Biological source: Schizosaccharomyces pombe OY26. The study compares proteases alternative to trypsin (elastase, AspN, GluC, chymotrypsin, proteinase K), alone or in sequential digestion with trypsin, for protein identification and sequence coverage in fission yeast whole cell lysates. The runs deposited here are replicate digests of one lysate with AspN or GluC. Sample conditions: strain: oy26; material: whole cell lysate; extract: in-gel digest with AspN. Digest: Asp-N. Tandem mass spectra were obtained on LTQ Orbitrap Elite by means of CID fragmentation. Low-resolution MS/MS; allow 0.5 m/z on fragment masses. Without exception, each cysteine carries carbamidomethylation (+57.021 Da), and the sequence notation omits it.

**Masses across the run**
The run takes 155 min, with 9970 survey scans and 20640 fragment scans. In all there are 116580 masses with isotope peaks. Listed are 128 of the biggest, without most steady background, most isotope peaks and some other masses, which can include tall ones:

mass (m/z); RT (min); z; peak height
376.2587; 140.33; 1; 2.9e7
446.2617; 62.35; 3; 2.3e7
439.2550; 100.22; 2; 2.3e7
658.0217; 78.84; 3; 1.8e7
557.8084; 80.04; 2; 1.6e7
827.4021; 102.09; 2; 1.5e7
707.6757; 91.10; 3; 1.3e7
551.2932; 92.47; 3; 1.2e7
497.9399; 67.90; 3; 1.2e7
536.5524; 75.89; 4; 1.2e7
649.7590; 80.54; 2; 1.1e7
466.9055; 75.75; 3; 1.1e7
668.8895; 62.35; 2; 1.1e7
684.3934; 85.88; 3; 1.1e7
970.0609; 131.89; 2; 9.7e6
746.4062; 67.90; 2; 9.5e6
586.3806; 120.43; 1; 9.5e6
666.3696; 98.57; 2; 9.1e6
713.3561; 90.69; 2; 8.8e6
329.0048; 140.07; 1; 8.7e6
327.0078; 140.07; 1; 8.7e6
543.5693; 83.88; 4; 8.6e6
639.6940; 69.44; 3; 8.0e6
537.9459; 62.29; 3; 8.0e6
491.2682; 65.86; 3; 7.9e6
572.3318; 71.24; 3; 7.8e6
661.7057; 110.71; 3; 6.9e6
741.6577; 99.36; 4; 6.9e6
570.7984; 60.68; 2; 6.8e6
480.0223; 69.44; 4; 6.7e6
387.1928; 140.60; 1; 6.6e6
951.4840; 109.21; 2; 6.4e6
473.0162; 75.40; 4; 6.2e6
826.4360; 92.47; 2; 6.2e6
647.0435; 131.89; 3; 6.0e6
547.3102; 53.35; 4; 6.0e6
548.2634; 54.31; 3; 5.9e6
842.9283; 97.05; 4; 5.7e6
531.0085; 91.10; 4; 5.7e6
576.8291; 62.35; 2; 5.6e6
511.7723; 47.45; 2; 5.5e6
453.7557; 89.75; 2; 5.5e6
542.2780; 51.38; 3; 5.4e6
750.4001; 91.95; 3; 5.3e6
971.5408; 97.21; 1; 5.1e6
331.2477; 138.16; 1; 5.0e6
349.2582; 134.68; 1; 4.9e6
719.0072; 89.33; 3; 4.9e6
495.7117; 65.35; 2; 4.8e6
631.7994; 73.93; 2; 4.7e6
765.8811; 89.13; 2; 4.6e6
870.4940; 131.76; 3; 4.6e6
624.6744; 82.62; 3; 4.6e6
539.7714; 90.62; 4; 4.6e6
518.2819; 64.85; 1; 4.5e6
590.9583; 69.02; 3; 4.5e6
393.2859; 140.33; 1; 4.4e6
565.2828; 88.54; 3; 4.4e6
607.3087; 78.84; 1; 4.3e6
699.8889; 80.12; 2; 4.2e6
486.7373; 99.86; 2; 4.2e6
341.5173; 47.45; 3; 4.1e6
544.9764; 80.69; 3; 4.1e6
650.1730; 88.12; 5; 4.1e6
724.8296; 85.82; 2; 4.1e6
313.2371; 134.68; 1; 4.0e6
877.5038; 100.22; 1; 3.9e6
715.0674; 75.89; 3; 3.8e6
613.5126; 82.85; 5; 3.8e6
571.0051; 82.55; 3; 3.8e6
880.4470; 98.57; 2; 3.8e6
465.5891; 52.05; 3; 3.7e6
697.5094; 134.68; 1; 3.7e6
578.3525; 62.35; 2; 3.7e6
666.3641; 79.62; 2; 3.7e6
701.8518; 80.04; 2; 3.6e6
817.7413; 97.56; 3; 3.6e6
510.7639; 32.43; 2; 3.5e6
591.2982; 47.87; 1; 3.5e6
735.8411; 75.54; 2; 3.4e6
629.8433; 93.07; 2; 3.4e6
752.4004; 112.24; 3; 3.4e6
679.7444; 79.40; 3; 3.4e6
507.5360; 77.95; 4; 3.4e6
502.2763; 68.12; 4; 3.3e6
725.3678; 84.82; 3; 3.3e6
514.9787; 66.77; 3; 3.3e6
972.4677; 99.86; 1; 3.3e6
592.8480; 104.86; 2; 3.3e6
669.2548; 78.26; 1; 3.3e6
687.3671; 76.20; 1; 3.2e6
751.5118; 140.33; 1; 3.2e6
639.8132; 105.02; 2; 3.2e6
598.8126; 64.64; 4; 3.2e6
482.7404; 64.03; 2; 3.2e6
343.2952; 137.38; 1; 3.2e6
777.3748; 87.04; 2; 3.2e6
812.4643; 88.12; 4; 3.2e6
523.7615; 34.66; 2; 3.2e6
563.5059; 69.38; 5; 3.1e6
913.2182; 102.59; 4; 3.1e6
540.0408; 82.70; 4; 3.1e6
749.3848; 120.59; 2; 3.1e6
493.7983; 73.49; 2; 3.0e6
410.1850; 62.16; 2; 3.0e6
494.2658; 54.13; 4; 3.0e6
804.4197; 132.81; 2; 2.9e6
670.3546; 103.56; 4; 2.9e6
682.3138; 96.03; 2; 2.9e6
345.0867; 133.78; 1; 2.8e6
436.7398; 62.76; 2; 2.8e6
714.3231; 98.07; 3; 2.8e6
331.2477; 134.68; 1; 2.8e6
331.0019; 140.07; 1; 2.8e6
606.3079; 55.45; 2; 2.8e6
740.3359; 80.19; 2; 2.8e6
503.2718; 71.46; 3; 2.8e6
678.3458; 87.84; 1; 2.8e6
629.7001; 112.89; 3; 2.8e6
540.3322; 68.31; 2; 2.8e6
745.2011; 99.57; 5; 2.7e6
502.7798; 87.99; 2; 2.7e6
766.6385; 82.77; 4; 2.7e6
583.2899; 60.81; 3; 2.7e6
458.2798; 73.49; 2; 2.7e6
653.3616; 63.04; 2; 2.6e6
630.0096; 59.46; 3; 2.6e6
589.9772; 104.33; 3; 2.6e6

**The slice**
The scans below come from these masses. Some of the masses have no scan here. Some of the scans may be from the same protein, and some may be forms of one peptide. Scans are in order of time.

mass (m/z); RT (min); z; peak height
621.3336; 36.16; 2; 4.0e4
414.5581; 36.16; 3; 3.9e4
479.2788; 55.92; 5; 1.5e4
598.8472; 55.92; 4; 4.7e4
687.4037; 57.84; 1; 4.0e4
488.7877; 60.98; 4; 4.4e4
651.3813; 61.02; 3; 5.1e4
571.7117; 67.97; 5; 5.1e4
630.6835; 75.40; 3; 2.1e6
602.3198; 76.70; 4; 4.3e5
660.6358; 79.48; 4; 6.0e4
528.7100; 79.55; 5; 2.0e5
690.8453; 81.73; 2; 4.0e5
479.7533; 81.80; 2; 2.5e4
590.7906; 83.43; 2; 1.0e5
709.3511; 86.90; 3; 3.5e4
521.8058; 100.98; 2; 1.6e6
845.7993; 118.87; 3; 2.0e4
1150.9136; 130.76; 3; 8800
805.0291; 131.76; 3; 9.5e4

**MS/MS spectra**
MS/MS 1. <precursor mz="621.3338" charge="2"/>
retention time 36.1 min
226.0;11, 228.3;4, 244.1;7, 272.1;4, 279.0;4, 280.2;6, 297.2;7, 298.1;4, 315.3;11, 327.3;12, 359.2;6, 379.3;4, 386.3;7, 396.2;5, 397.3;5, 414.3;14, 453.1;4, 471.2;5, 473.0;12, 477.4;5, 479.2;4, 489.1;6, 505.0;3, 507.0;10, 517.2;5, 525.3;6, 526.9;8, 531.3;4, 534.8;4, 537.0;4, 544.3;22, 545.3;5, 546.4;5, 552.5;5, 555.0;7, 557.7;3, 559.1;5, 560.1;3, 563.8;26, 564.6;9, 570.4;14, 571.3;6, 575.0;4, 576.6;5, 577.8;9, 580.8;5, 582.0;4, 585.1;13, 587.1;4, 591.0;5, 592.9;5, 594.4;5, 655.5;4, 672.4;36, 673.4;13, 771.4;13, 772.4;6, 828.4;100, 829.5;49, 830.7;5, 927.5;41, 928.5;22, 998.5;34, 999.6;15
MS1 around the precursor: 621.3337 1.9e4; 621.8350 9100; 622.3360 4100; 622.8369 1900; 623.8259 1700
Interpretation: DKAVGVQANSPR
Posterior probability: 0.99
Next best: none close
Source protein: Large ribosomal subunit protein eL28 (rpl44, O14069)
Ion assignments: 359.2 [y3+ +SPR] | 544.3 [y5+ +AN] | 672.4 [y6+ +Q] | 771.4 [y7+ +V] | 828.4 [y8+ +G] | 927.5 [y9+ +V] | 998.5 [y10+ +A] | 563.8 [y11++ +K] | 244.1 [b2+ +DK] | 315.3 [b3+ +A] | 414.3 [b4+ +V] | 471.2 [b5+ +G] | 570.4 [b6+ +V] | 226.0 [b2-H2O+] | 297.2 [b3-H2O+] | 396.2 [b4-H2O+] | 397.3 [b4-NH3+] | 545.3 [y5+ 13C] | 571.3 [b6+ 13C] | 673.4 [y6+ 13C] | 772.4 [y7+ 13C] | 829.5 [y8+ 13C] | 928.5 [y9+ 13C] | 999.6 [y10+ 13C]

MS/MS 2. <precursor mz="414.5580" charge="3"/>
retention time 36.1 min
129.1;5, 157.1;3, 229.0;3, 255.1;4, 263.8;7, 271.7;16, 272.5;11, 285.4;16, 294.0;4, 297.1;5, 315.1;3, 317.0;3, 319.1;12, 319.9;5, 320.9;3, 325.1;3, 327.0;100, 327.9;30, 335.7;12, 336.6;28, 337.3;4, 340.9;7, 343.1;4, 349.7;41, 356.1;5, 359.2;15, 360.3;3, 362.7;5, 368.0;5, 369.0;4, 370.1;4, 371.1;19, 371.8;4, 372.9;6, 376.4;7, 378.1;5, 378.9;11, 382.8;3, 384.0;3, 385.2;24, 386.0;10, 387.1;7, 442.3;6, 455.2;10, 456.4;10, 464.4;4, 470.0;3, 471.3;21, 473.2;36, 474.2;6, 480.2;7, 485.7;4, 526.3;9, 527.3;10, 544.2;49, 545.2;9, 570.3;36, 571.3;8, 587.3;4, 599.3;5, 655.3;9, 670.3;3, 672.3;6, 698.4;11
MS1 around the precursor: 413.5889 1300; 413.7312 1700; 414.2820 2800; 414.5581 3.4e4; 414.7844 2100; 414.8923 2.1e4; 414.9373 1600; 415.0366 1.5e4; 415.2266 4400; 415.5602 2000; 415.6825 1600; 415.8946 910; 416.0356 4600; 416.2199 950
Same neutral mass as scan 1, at another charge and at about the same time. Recurring here: scan 1's b3+, b5+, b6+, y3+, y5+ and y6+.
Interpretation: DKAVGVQANSPR
Posterior probability: 0.99
Next best: none close
Source protein: Large ribosomal subunit protein eL28 (rpl44, O14069)
Ion assignments: 359.2 [y3+ +SPR] | 473.2 [y4+ +N] | 544.2 [y5+ +A] | 672.3 [y6+ +Q] | 336.6 [y6++] | 464.4 [y9++ +VGV] | 315.1 [b3+ +DKA] | 471.3 [b5+ +VG] | 570.3 [b6+ +V] | 698.4 [b7+ +Q] | 349.7 [b7++] | 385.2 [b8++ +A] | 442.3 [b9++ +N] | 526.3 [y5-H2O+] | 527.3 [y5-NH3+] | 655.3 [y6-NH3+] | 455.2 [y4-H2O+ or y9-H2O++] | 360.3 [y3+ 13C] | 474.2 [y4+ 13C] | 545.2 [y5+ 13C] | 571.3 [b6+ 13C]

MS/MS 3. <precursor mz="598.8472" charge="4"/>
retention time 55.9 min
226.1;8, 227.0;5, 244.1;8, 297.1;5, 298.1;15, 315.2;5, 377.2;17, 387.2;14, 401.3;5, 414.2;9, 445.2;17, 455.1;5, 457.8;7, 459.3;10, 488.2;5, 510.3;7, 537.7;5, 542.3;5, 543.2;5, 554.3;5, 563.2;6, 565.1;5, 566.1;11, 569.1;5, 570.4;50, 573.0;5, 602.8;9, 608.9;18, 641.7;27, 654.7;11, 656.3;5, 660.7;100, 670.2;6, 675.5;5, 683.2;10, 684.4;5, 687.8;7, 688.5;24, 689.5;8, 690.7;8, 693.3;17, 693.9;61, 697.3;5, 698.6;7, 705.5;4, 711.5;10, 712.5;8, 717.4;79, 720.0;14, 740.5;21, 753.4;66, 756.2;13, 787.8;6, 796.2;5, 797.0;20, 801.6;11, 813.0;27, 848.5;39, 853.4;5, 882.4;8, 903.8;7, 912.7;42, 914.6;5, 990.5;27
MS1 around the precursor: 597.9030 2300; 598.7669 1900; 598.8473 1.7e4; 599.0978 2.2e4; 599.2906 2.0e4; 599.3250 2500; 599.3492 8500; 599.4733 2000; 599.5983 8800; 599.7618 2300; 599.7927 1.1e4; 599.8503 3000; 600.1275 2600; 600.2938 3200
Compared with scan 1, the neutral mass is about 1150.71 Da heavier. Shared peaks include scan 1's b3+, b4+ and b6+.
Interpretation: DKAVGVQANSPRGVVLITKTNPK
Posterior probability: 0.99
Next best: none close
Source protein: Large ribosomal subunit protein eL28 (rpl44, O14069)
Ion assignments: 459.3 [y4+] | 688.5 [y6+ +TK] | 801.6 [y7+ +I] | 401.3 [y7++] | 914.6 [y8+ +L] | 813.0 [y15++] | 566.1 [y16+++ +A] | 990.5 [y19++ +GVQ] | 660.7 [y19+++] | 693.9 [y20+++ +V] | 315.2 [b3+ +DKA] | 414.2 [b4+ +V] | 570.4 [b6+ +GV] | 698.6 [b7+ +Q] | 244.1 [b2+ or y2+] | 654.7 [y12-H2O++ or y19-H2O+++] | 717.4 [y21+++ or b21+++] | 689.5 [y6+ 13C]

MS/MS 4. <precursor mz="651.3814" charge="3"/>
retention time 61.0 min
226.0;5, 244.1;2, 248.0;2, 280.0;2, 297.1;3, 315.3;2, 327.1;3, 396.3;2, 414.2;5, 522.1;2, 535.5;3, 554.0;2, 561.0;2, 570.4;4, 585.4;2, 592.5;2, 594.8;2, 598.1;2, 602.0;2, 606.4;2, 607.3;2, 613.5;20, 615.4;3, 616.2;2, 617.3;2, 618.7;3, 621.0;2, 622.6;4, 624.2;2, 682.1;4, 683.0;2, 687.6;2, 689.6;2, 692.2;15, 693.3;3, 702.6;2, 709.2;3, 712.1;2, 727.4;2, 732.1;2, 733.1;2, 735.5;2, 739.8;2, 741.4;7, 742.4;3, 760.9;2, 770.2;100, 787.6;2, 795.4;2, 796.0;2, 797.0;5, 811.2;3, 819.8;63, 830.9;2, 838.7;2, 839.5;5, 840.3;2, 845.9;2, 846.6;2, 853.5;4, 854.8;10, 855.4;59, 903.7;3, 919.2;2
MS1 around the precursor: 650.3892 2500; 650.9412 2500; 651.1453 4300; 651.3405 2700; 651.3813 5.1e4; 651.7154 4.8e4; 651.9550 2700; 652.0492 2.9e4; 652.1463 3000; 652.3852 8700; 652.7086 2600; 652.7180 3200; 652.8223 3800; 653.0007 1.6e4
Compared with scan 3, the neutral mass is about 440.24 Da lighter. Recurring here: that scan's b3+ and b4+. Shifted by that mass, divided by the ion's charge: that scan's y6+ to 248.0 (y2+ here), y15++ to 592.5 (y11++ here), y19++ to 770.2 (y15++ here).
Interpretation: DKAVGVQANSPRGVVLITK
Posterior probability: 0.99
Next best: none close
Source protein: Large ribosomal subunit protein eL28 (rpl44, O14069)
Ion assignments: 248.0 [y2+ +TK] | 535.5 [y10++] | 592.5 [y11++ +N] | 692.2 [y13++ +QA] | 770.2 [y15++ +GV] | 819.8 [y16++ +V] | 855.4 [y17++ +A] | 613.5 [y18+++ +K] | 244.1 [b2+ +DK] | 315.3 [b3+ +A] | 414.2 [b4+ +V] | 903.7 [b18++] | 297.1 [b3-H2O+]

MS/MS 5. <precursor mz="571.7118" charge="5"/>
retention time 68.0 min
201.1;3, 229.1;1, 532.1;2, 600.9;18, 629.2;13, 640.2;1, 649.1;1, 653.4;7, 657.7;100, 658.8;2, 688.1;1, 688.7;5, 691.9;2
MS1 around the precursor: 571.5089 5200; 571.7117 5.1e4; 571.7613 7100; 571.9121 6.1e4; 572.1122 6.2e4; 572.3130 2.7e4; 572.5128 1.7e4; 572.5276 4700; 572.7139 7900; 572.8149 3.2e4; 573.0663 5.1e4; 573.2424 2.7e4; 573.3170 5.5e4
Interpretation: DINLFQVEKGGNPEIIRESQRKRGA
Posterior probability: 0.60
Next best: none close
Source protein: Serine--tRNA ligase, cytoplasmic (SPAC29A4.15, O14018), if the peptide is right
Ion assignments: 600.9 [y10++] | 229.1 [b2+ +DI] | 201.1 [a2+]

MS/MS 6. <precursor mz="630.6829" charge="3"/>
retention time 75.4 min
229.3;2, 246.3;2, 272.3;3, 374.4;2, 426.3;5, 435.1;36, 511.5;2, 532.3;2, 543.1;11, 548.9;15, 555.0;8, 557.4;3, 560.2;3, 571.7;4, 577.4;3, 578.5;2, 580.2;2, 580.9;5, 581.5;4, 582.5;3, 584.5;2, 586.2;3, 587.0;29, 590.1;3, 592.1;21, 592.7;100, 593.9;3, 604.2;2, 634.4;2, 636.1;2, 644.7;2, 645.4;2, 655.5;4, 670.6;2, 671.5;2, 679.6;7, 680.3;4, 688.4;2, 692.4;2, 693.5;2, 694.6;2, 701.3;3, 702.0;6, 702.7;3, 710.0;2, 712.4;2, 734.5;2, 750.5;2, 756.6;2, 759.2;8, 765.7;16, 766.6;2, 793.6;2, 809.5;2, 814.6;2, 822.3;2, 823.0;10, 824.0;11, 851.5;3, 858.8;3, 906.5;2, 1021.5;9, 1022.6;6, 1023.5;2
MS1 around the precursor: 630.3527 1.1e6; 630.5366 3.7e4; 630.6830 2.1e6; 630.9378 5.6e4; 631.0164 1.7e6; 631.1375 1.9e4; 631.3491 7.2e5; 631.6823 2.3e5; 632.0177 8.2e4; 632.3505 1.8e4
Interpretation: DLYGKEVKREALQDLI
Posterior probability: 0.95
Next best: none close
Source protein: Serine/threonine-protein phosphatase 2A 56 kDa regulatory subunit delta 1 isoform (par1, Q10428)
Ion assignments: 543.1 [y9++] | 229.3 [b2+ +DL] | 577.4 [b5+ +YGK] | 702.0 [b12++] | 765.7 [b13++ +Q] | 560.2 [b5-NH3+] | 688.4 [b6-H2O+] | 587.0 [b15+++ or y15-NH3+++] | 592.7 [y15+++ or y10++] | 578.5 [b5+ 13C]

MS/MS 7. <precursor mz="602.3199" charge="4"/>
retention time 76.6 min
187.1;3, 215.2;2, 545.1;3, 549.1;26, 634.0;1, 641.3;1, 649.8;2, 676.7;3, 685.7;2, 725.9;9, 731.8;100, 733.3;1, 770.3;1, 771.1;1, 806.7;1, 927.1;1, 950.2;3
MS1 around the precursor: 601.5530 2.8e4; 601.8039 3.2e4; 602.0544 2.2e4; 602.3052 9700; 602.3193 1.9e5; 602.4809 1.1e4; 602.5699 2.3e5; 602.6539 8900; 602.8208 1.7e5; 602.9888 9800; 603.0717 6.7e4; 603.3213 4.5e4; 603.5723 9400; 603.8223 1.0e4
Interpretation: DAWGIFRVHAFEKIEQFVLT
Posterior probability: 0.55
Next best: none close
Source protein: Serine--tRNA ligase, cytoplasmic (SPAC29A4.15, O14018), if the peptide is right
Ion assignments: 731.8 [y12++] | 187.1 [b2+ +DA]

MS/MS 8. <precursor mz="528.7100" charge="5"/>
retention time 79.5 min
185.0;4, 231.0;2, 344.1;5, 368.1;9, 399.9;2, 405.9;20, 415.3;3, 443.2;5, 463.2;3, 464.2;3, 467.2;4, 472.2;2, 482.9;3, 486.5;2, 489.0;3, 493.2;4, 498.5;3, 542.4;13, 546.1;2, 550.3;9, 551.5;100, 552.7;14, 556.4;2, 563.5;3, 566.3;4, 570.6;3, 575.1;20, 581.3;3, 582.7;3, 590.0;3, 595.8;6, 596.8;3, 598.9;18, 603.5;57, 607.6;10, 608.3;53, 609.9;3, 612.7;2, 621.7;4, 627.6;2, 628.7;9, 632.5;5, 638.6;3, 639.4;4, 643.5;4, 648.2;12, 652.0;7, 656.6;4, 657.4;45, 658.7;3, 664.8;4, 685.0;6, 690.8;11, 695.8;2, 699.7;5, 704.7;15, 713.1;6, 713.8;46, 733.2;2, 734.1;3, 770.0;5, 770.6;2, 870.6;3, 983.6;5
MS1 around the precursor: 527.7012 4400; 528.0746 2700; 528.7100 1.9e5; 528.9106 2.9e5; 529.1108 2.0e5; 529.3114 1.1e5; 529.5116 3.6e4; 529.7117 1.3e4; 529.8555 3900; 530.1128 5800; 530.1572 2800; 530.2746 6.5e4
Interpretation: DDLVKVSVARASAILSSQRPKKTVA
Posterior probability: 0.99
Next best: none close
Source protein: Large ribosomal subunit protein eL28 (rpl44, O14069)
Ion assignments: 643.5 [y6+] | 551.5 [y10++] | 628.7 [y18+++] | 231.0 [b2+ +DD] | 344.1 [b3+ +L] | 443.2 [b4+ +V] | 542.4 [b10++] | 713.8 [b14++] | 704.7 [b14-H2O++] | 690.8 [y20+++ or y13-H2O++]

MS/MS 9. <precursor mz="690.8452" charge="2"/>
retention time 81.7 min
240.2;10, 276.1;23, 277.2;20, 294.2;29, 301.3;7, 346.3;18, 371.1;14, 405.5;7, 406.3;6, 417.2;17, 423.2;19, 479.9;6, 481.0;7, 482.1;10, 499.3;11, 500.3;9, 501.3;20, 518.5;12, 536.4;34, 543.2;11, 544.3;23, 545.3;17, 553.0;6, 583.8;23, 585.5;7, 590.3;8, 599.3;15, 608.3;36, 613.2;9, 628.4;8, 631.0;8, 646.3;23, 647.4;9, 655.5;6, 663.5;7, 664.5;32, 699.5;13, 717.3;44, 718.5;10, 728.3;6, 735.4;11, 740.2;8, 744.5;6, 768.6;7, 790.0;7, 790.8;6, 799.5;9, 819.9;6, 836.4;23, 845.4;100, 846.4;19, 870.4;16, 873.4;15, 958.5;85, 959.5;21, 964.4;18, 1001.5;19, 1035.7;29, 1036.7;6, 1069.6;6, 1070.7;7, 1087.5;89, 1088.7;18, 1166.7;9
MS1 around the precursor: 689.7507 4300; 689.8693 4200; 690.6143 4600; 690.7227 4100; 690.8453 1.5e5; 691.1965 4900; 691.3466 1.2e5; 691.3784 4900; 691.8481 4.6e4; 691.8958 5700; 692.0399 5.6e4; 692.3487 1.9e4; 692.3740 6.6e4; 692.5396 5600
Interpretation: DVMAKTAQLEQF
Posterior probability: 0.99
Next best: none close
Source protein: Serine--tRNA ligase, cytoplasmic (SPAC29A4.15, O14018)
Ion assignments: 294.2 [y2+ +QF] | 423.2 [y3+ +E] | 536.4 [y4+ +L] | 664.5 [y5+ +Q] | 735.4 [y6+ +A] | 836.4 [y7+ +T] | 964.4 [y8+ +K] | 518.5 [y9++ +A] | 583.8 [y10++ +M] | 346.3 [b3+ +DVM] | 417.2 [b4+ +A] | 545.3 [b5+ +K] | 646.3 [b6+ +T] | 717.3 [b7+ +A] | 845.4 [b8+ +Q] | 958.5 [b9+ +L] | 479.9 [b9++] | 1087.5 [b10+ +E] | 544.3 [b10++] | 608.3 [b11++ +Q] | 276.1 [y2-H2O+] | 628.4 [b6-H2O+] | 1069.6 [b10-H2O+] | 647.4 [b6+ 13C] | 718.5 [b7+ 13C] | 846.4 [b8+ 13C] | 959.5 [b9+ 13C]

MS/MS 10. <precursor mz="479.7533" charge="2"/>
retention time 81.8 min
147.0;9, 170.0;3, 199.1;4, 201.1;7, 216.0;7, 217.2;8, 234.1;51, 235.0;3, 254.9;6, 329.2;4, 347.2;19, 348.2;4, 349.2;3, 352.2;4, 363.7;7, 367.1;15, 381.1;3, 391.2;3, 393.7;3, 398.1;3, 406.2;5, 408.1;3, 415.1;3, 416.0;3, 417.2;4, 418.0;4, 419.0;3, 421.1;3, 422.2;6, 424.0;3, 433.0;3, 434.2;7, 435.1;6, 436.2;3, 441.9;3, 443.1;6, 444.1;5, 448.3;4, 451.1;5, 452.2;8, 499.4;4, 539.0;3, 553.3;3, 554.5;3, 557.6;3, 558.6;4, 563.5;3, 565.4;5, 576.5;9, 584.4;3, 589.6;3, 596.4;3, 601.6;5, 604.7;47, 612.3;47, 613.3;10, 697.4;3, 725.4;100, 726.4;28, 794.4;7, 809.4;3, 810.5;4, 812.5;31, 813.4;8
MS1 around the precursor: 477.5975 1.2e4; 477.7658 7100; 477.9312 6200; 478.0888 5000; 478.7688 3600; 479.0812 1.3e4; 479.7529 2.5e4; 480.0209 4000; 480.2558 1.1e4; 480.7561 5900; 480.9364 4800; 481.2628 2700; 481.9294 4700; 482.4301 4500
Interpretation: DVHFIISQ
Posterior probability: 0.99
Next best: none close
Source protein: Alpha-1,2-galactosyltransferase (gma12, Q09174)
Ion assignments: 147.0 [y1+ +Q] | 234.1 [y2+ +S] | 347.2 [y3+ +I] | 352.2 [b3+ +DVH] | 612.3 [b5+ +FI] | 725.4 [b6+ +I] | 812.5 [b7+ +S] | 217.2 [y2-NH3+] | 329.2 [y3-H2O+] | 794.4 [b7-H2O+] | 697.4 [a6+] | 613.3 [b5+ 13C] | 813.4 [b7+ 13C]

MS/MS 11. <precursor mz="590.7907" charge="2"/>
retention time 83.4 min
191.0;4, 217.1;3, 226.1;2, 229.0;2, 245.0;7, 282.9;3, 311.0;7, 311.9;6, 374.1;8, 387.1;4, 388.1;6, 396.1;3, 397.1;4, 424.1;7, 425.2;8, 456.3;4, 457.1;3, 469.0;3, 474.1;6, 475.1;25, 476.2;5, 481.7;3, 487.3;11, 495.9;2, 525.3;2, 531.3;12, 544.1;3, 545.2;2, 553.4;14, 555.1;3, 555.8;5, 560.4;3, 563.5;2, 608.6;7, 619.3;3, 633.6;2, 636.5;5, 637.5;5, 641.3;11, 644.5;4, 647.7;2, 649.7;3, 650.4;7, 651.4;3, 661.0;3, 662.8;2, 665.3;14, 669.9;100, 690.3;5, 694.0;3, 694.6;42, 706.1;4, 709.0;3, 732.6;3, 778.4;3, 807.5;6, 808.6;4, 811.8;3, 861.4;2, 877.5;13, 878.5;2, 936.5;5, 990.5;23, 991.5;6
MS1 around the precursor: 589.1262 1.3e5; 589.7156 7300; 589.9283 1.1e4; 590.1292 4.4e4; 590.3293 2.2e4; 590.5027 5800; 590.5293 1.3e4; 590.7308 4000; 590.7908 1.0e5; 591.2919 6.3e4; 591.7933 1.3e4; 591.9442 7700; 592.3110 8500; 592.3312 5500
Interpretation: DEELYKVIDG
Posterior probability: 0.99
Next best: none close
Source protein: Serine--tRNA ligase, cytoplasmic (SPAC29A4.15, O14018)
Ion assignments: 531.3 [y5+] | 694.6 [y6+ +Y] | 807.5 [y7+ +L] | 936.5 [y8+ +E] | 245.0 [b2+ +DE] | 374.1 [b3+ +E] | 487.3 [b4+ +L] | 650.4 [b5+ +Y] | 778.4 [b6+ +K] | 877.5 [b7+ +V] | 990.5 [b8+ +I] | 553.4 [b9++ +D] | 217.1 [a2+] | 651.4 [b5+ 13C] | 808.6 [y7+ 13C] | 878.5 [b7+ 13C] | 991.5 [b8+ 13C]

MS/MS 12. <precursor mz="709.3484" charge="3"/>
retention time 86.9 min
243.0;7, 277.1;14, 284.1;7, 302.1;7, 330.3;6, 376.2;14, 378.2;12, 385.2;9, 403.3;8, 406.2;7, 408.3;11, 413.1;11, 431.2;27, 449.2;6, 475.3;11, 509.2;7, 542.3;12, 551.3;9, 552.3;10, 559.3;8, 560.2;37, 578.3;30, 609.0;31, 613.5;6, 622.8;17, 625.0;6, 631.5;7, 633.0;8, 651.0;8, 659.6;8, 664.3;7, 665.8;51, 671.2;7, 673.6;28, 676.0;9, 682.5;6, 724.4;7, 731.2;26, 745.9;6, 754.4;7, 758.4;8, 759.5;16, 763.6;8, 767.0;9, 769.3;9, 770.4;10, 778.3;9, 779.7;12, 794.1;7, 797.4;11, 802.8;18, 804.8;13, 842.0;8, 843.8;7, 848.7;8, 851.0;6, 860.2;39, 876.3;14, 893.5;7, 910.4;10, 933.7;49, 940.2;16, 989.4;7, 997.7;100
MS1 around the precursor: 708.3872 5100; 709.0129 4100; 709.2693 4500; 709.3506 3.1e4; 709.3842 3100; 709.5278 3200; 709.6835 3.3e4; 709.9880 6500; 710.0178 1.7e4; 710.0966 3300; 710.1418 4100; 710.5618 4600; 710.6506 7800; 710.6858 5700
Interpretation: DPHPDNSKIVILMGSNFQN
Posterior probability: 0.99
Next best: none close
Source protein: Alpha-1,2-galactosyltransferase (gma12, Q09174)
Ion assignments: 408.3 [y3+ +FQN] | 797.4 [y7+] | 910.4 [y8+ +L] | 682.5 [y12++] | 671.2 [y18+++] | 763.6 [b7+] | 552.3 [b10++ +KIV] | 609.0 [b11++ +I] | 731.2 [b13++ +LM] | 759.5 [b14++ +G] | 860.2 [b16++ +SN] | 933.7 [b17++ +F] | 622.8 [b17+++] | 997.7 [b18++ +Q] | 893.5 [y8-NH3+] | 673.6 [y12-H2O++] | 794.1 [b15-H2O++] | 665.8 [b12++ or b18+++]

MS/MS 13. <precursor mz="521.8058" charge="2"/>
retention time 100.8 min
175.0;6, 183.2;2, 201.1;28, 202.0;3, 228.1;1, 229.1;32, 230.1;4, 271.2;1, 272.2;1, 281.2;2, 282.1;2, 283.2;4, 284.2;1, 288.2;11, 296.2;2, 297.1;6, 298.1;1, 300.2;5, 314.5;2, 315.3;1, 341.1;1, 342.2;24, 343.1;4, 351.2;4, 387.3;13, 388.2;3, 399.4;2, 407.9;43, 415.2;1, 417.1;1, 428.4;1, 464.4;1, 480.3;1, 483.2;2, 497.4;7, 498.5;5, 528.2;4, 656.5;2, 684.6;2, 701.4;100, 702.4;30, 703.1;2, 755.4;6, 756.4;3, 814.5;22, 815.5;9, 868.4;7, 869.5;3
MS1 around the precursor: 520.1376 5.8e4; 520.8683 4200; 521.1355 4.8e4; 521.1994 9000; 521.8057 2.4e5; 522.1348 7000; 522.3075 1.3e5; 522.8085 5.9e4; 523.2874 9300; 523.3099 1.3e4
Interpretation: DLIWQVIR
Posterior probability: 0.99
Next best: none close
Source protein: Large ribosomal subunit protein eL28 (rpl44, O14069)
Ion assignments: 175.0 [y1+ +R] | 288.2 [y2+ +I] | 387.3 [y3+ +V] | 701.4 [y5+ +WQ] | 351.2 [y5++] | 814.5 [y6+ +I] | 407.9 [y6++] | 229.1 [b2+ +DL] | 342.2 [b3+ +I] | 528.2 [b4+ +W] | 755.4 [b6+ +QV] | 868.4 [b7+ +I] | 497.4 [y4-H2O+] | 201.1 [a2+] | 388.2 [y3+ 13C] | 702.4 [y5+ 13C] | 756.4 [b6+ 13C] | 815.5 [y6+ 13C] | 869.5 [b7+ 13C]

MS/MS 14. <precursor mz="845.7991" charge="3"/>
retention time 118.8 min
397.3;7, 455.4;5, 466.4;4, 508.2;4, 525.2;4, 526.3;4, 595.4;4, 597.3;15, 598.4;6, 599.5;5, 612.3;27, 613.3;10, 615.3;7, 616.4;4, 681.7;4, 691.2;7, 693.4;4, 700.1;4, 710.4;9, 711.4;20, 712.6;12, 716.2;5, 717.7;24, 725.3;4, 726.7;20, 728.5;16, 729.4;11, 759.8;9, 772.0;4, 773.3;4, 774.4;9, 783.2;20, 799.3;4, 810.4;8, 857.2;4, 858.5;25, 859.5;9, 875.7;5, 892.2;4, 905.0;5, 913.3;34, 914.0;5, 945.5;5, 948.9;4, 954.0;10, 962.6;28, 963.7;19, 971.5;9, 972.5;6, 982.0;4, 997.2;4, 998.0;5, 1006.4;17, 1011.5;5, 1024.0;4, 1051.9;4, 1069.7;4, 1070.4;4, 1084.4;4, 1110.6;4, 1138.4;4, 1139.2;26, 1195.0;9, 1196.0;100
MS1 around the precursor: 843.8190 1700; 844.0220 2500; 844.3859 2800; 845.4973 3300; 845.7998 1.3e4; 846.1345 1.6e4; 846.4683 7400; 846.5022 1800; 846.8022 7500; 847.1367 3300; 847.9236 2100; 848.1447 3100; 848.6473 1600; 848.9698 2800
Interpretation: DIILPQKENIDTALLFVSQHLQ
Posterior probability: 0.99
Next best: none close
Source protein: tRNA-specific adenosine deaminase subunit tad2 (tad2, O94642)
Ion assignments: 397.3 [y3+ +HLQ] | 525.2 [y4+ +Q] | 612.3 [y5+ +S] | 711.4 [y6+ +V] | 858.5 [y7+ +F] | 971.5 [y8+ +L] | 455.4 [b4+] | 726.7 [b13++] | 783.2 [b14++ +L] | 913.3 [b16++ +LF] | 962.6 [b17++ +V] | 1006.4 [b18++ +S] | 1195.0 [b21++ +QHL] | 508.2 [y4-NH3+] | 693.4 [y6-H2O+] | 954.0 [b17-NH3++ or b17-H2O++] | 613.3 [y5+ 13C] | 859.5 [y7+ 13C] | 972.5 [y8+ 13C]

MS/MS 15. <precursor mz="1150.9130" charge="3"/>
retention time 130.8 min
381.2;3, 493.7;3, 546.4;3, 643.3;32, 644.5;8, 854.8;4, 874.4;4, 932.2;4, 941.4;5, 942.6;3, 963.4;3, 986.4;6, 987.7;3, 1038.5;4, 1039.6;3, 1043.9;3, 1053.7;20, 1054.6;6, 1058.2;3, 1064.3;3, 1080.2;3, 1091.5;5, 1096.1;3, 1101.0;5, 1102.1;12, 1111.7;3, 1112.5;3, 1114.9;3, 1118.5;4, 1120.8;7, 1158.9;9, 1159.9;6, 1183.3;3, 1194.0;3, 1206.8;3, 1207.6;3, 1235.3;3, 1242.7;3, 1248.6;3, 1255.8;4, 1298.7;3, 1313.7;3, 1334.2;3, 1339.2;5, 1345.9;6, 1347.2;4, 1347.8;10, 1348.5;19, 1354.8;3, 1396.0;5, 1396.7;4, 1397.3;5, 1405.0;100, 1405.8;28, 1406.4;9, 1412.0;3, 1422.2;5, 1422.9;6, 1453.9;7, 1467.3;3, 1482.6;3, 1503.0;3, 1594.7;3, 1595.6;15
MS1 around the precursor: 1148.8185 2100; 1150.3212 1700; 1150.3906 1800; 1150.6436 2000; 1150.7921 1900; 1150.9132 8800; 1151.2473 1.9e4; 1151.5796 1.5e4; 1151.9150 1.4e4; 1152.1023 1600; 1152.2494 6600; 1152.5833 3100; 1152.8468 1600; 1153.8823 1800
Interpretation: DESLYPSIVHMFAVNVFRPLPPPSNPPGEIM
Posterior probability: 0.90
Next best: none close
Source protein: Serine/threonine-protein phosphatase 2A 56 kDa regulatory subunit delta 1 isoform (par1, Q10428)
Ion assignments: 546.4 [y5+] | 643.3 [y6+ +P] | 941.4 [y9+ +PSN] | 1038.5 [y10+ +P] | 1248.6 [y12+ +LP] | 874.4 [y16++] | 1422.2 [y26++] | 1053.7 [b18++] | 1102.1 [b19++ +P] | 1158.9 [b20++ +L] | 1255.8 [b22++ +PP] | 1347.8 [b24++ +PS] | 1405.0 [b25++ +N] | 986.4 [b9-H2O+] | 942.6 [y9+ 13C] | 1039.6 [y10+ 13C]

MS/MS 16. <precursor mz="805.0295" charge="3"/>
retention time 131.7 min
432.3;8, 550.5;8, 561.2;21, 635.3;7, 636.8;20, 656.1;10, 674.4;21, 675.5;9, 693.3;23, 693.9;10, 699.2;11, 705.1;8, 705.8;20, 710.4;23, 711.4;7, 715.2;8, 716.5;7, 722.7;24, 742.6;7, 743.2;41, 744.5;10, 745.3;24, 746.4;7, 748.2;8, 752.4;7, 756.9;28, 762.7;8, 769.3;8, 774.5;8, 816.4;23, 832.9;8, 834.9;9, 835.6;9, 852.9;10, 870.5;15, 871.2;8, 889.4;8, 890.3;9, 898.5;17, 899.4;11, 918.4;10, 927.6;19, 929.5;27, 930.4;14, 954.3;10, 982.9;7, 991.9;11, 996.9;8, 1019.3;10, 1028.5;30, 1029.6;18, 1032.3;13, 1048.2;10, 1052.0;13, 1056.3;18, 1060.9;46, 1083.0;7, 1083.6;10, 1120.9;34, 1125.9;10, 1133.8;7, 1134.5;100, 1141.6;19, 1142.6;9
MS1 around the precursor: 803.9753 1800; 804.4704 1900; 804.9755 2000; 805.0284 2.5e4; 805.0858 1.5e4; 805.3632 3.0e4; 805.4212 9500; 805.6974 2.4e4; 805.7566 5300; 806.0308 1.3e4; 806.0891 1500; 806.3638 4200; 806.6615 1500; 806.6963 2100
Interpretation: no peptide assigned

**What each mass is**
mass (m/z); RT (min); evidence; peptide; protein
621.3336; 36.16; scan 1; DKAVGVQANSPR; rpl44
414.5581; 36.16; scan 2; DKAVGVQANSPR; rpl44
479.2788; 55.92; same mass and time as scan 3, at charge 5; DKAVGVQANSPRGVVLITKTNPK; rpl44
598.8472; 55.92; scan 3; DKAVGVQANSPRGVVLITKTNPK; rpl44
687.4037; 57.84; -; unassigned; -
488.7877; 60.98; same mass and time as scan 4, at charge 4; DKAVGVQANSPRGVVLITK; rpl44
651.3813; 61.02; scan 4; DKAVGVQANSPRGVVLITK; rpl44
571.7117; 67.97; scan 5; DINLFQVEKGGNPEIIRESQRKRGA (uncertain); SPAC29A4.15, if the peptide is right
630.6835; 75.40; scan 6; DLYGKEVKREALQDLI; par1
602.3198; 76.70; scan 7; DAWGIFRVHAFEKIEQFVLT (uncertain); SPAC29A4.15, if the peptide is right
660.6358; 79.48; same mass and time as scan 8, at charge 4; DDLVKVSVARASAILSSQRPKKTVA; rpl44
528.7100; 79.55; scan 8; DDLVKVSVARASAILSSQRPKKTVA; rpl44
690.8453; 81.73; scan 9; DVMAKTAQLEQF; SPAC29A4.15
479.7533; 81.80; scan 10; DVHFIISQ; gma12
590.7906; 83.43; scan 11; DEELYKVIDG; SPAC29A4.15
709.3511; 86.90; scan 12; DPHPDNSKIVILMGSNFQN; gma12
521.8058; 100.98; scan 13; DLIWQVIR; rpl44
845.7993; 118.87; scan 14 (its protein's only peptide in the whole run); DIILPQKENIDTALLFVSQHLQ; tad2 (rests on one peptide)
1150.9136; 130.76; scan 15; DESLYPSIVHMFAVNVFRPLPPPSNPPGEIM; par1
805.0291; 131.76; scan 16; unassigned; -

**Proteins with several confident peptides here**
- Scans 1, 2, 3, 4, 8 and 13: 5 peptides of Large ribosomal subunit protein eL28 (rpl44, O14069). These scans cover residues 6-13, 51-73 and 110-134 of its 134 residues.
- Scans 6 and 15: 2 peptides of Serine/threonine-protein phosphatase 2A 56 kDa regulatory subunit delta 1 isoform (par1, Q10428). These scans cover residues 141-156 and 167-197 of its 548 residues.
- Scans 9 and 11: 2 peptides of Serine--tRNA ligase, cytoplasmic (SPAC29A4.15, O14018). These scans cover residues 208-229 of its 450 residues. Scans 5 and 7 may belong here too.
- Scans 10 and 12: 2 peptides of Alpha-1,2-galactosyltransferase (gma12, Q09174). These scans cover residues 96-114 and 237-244 of its 375 residues.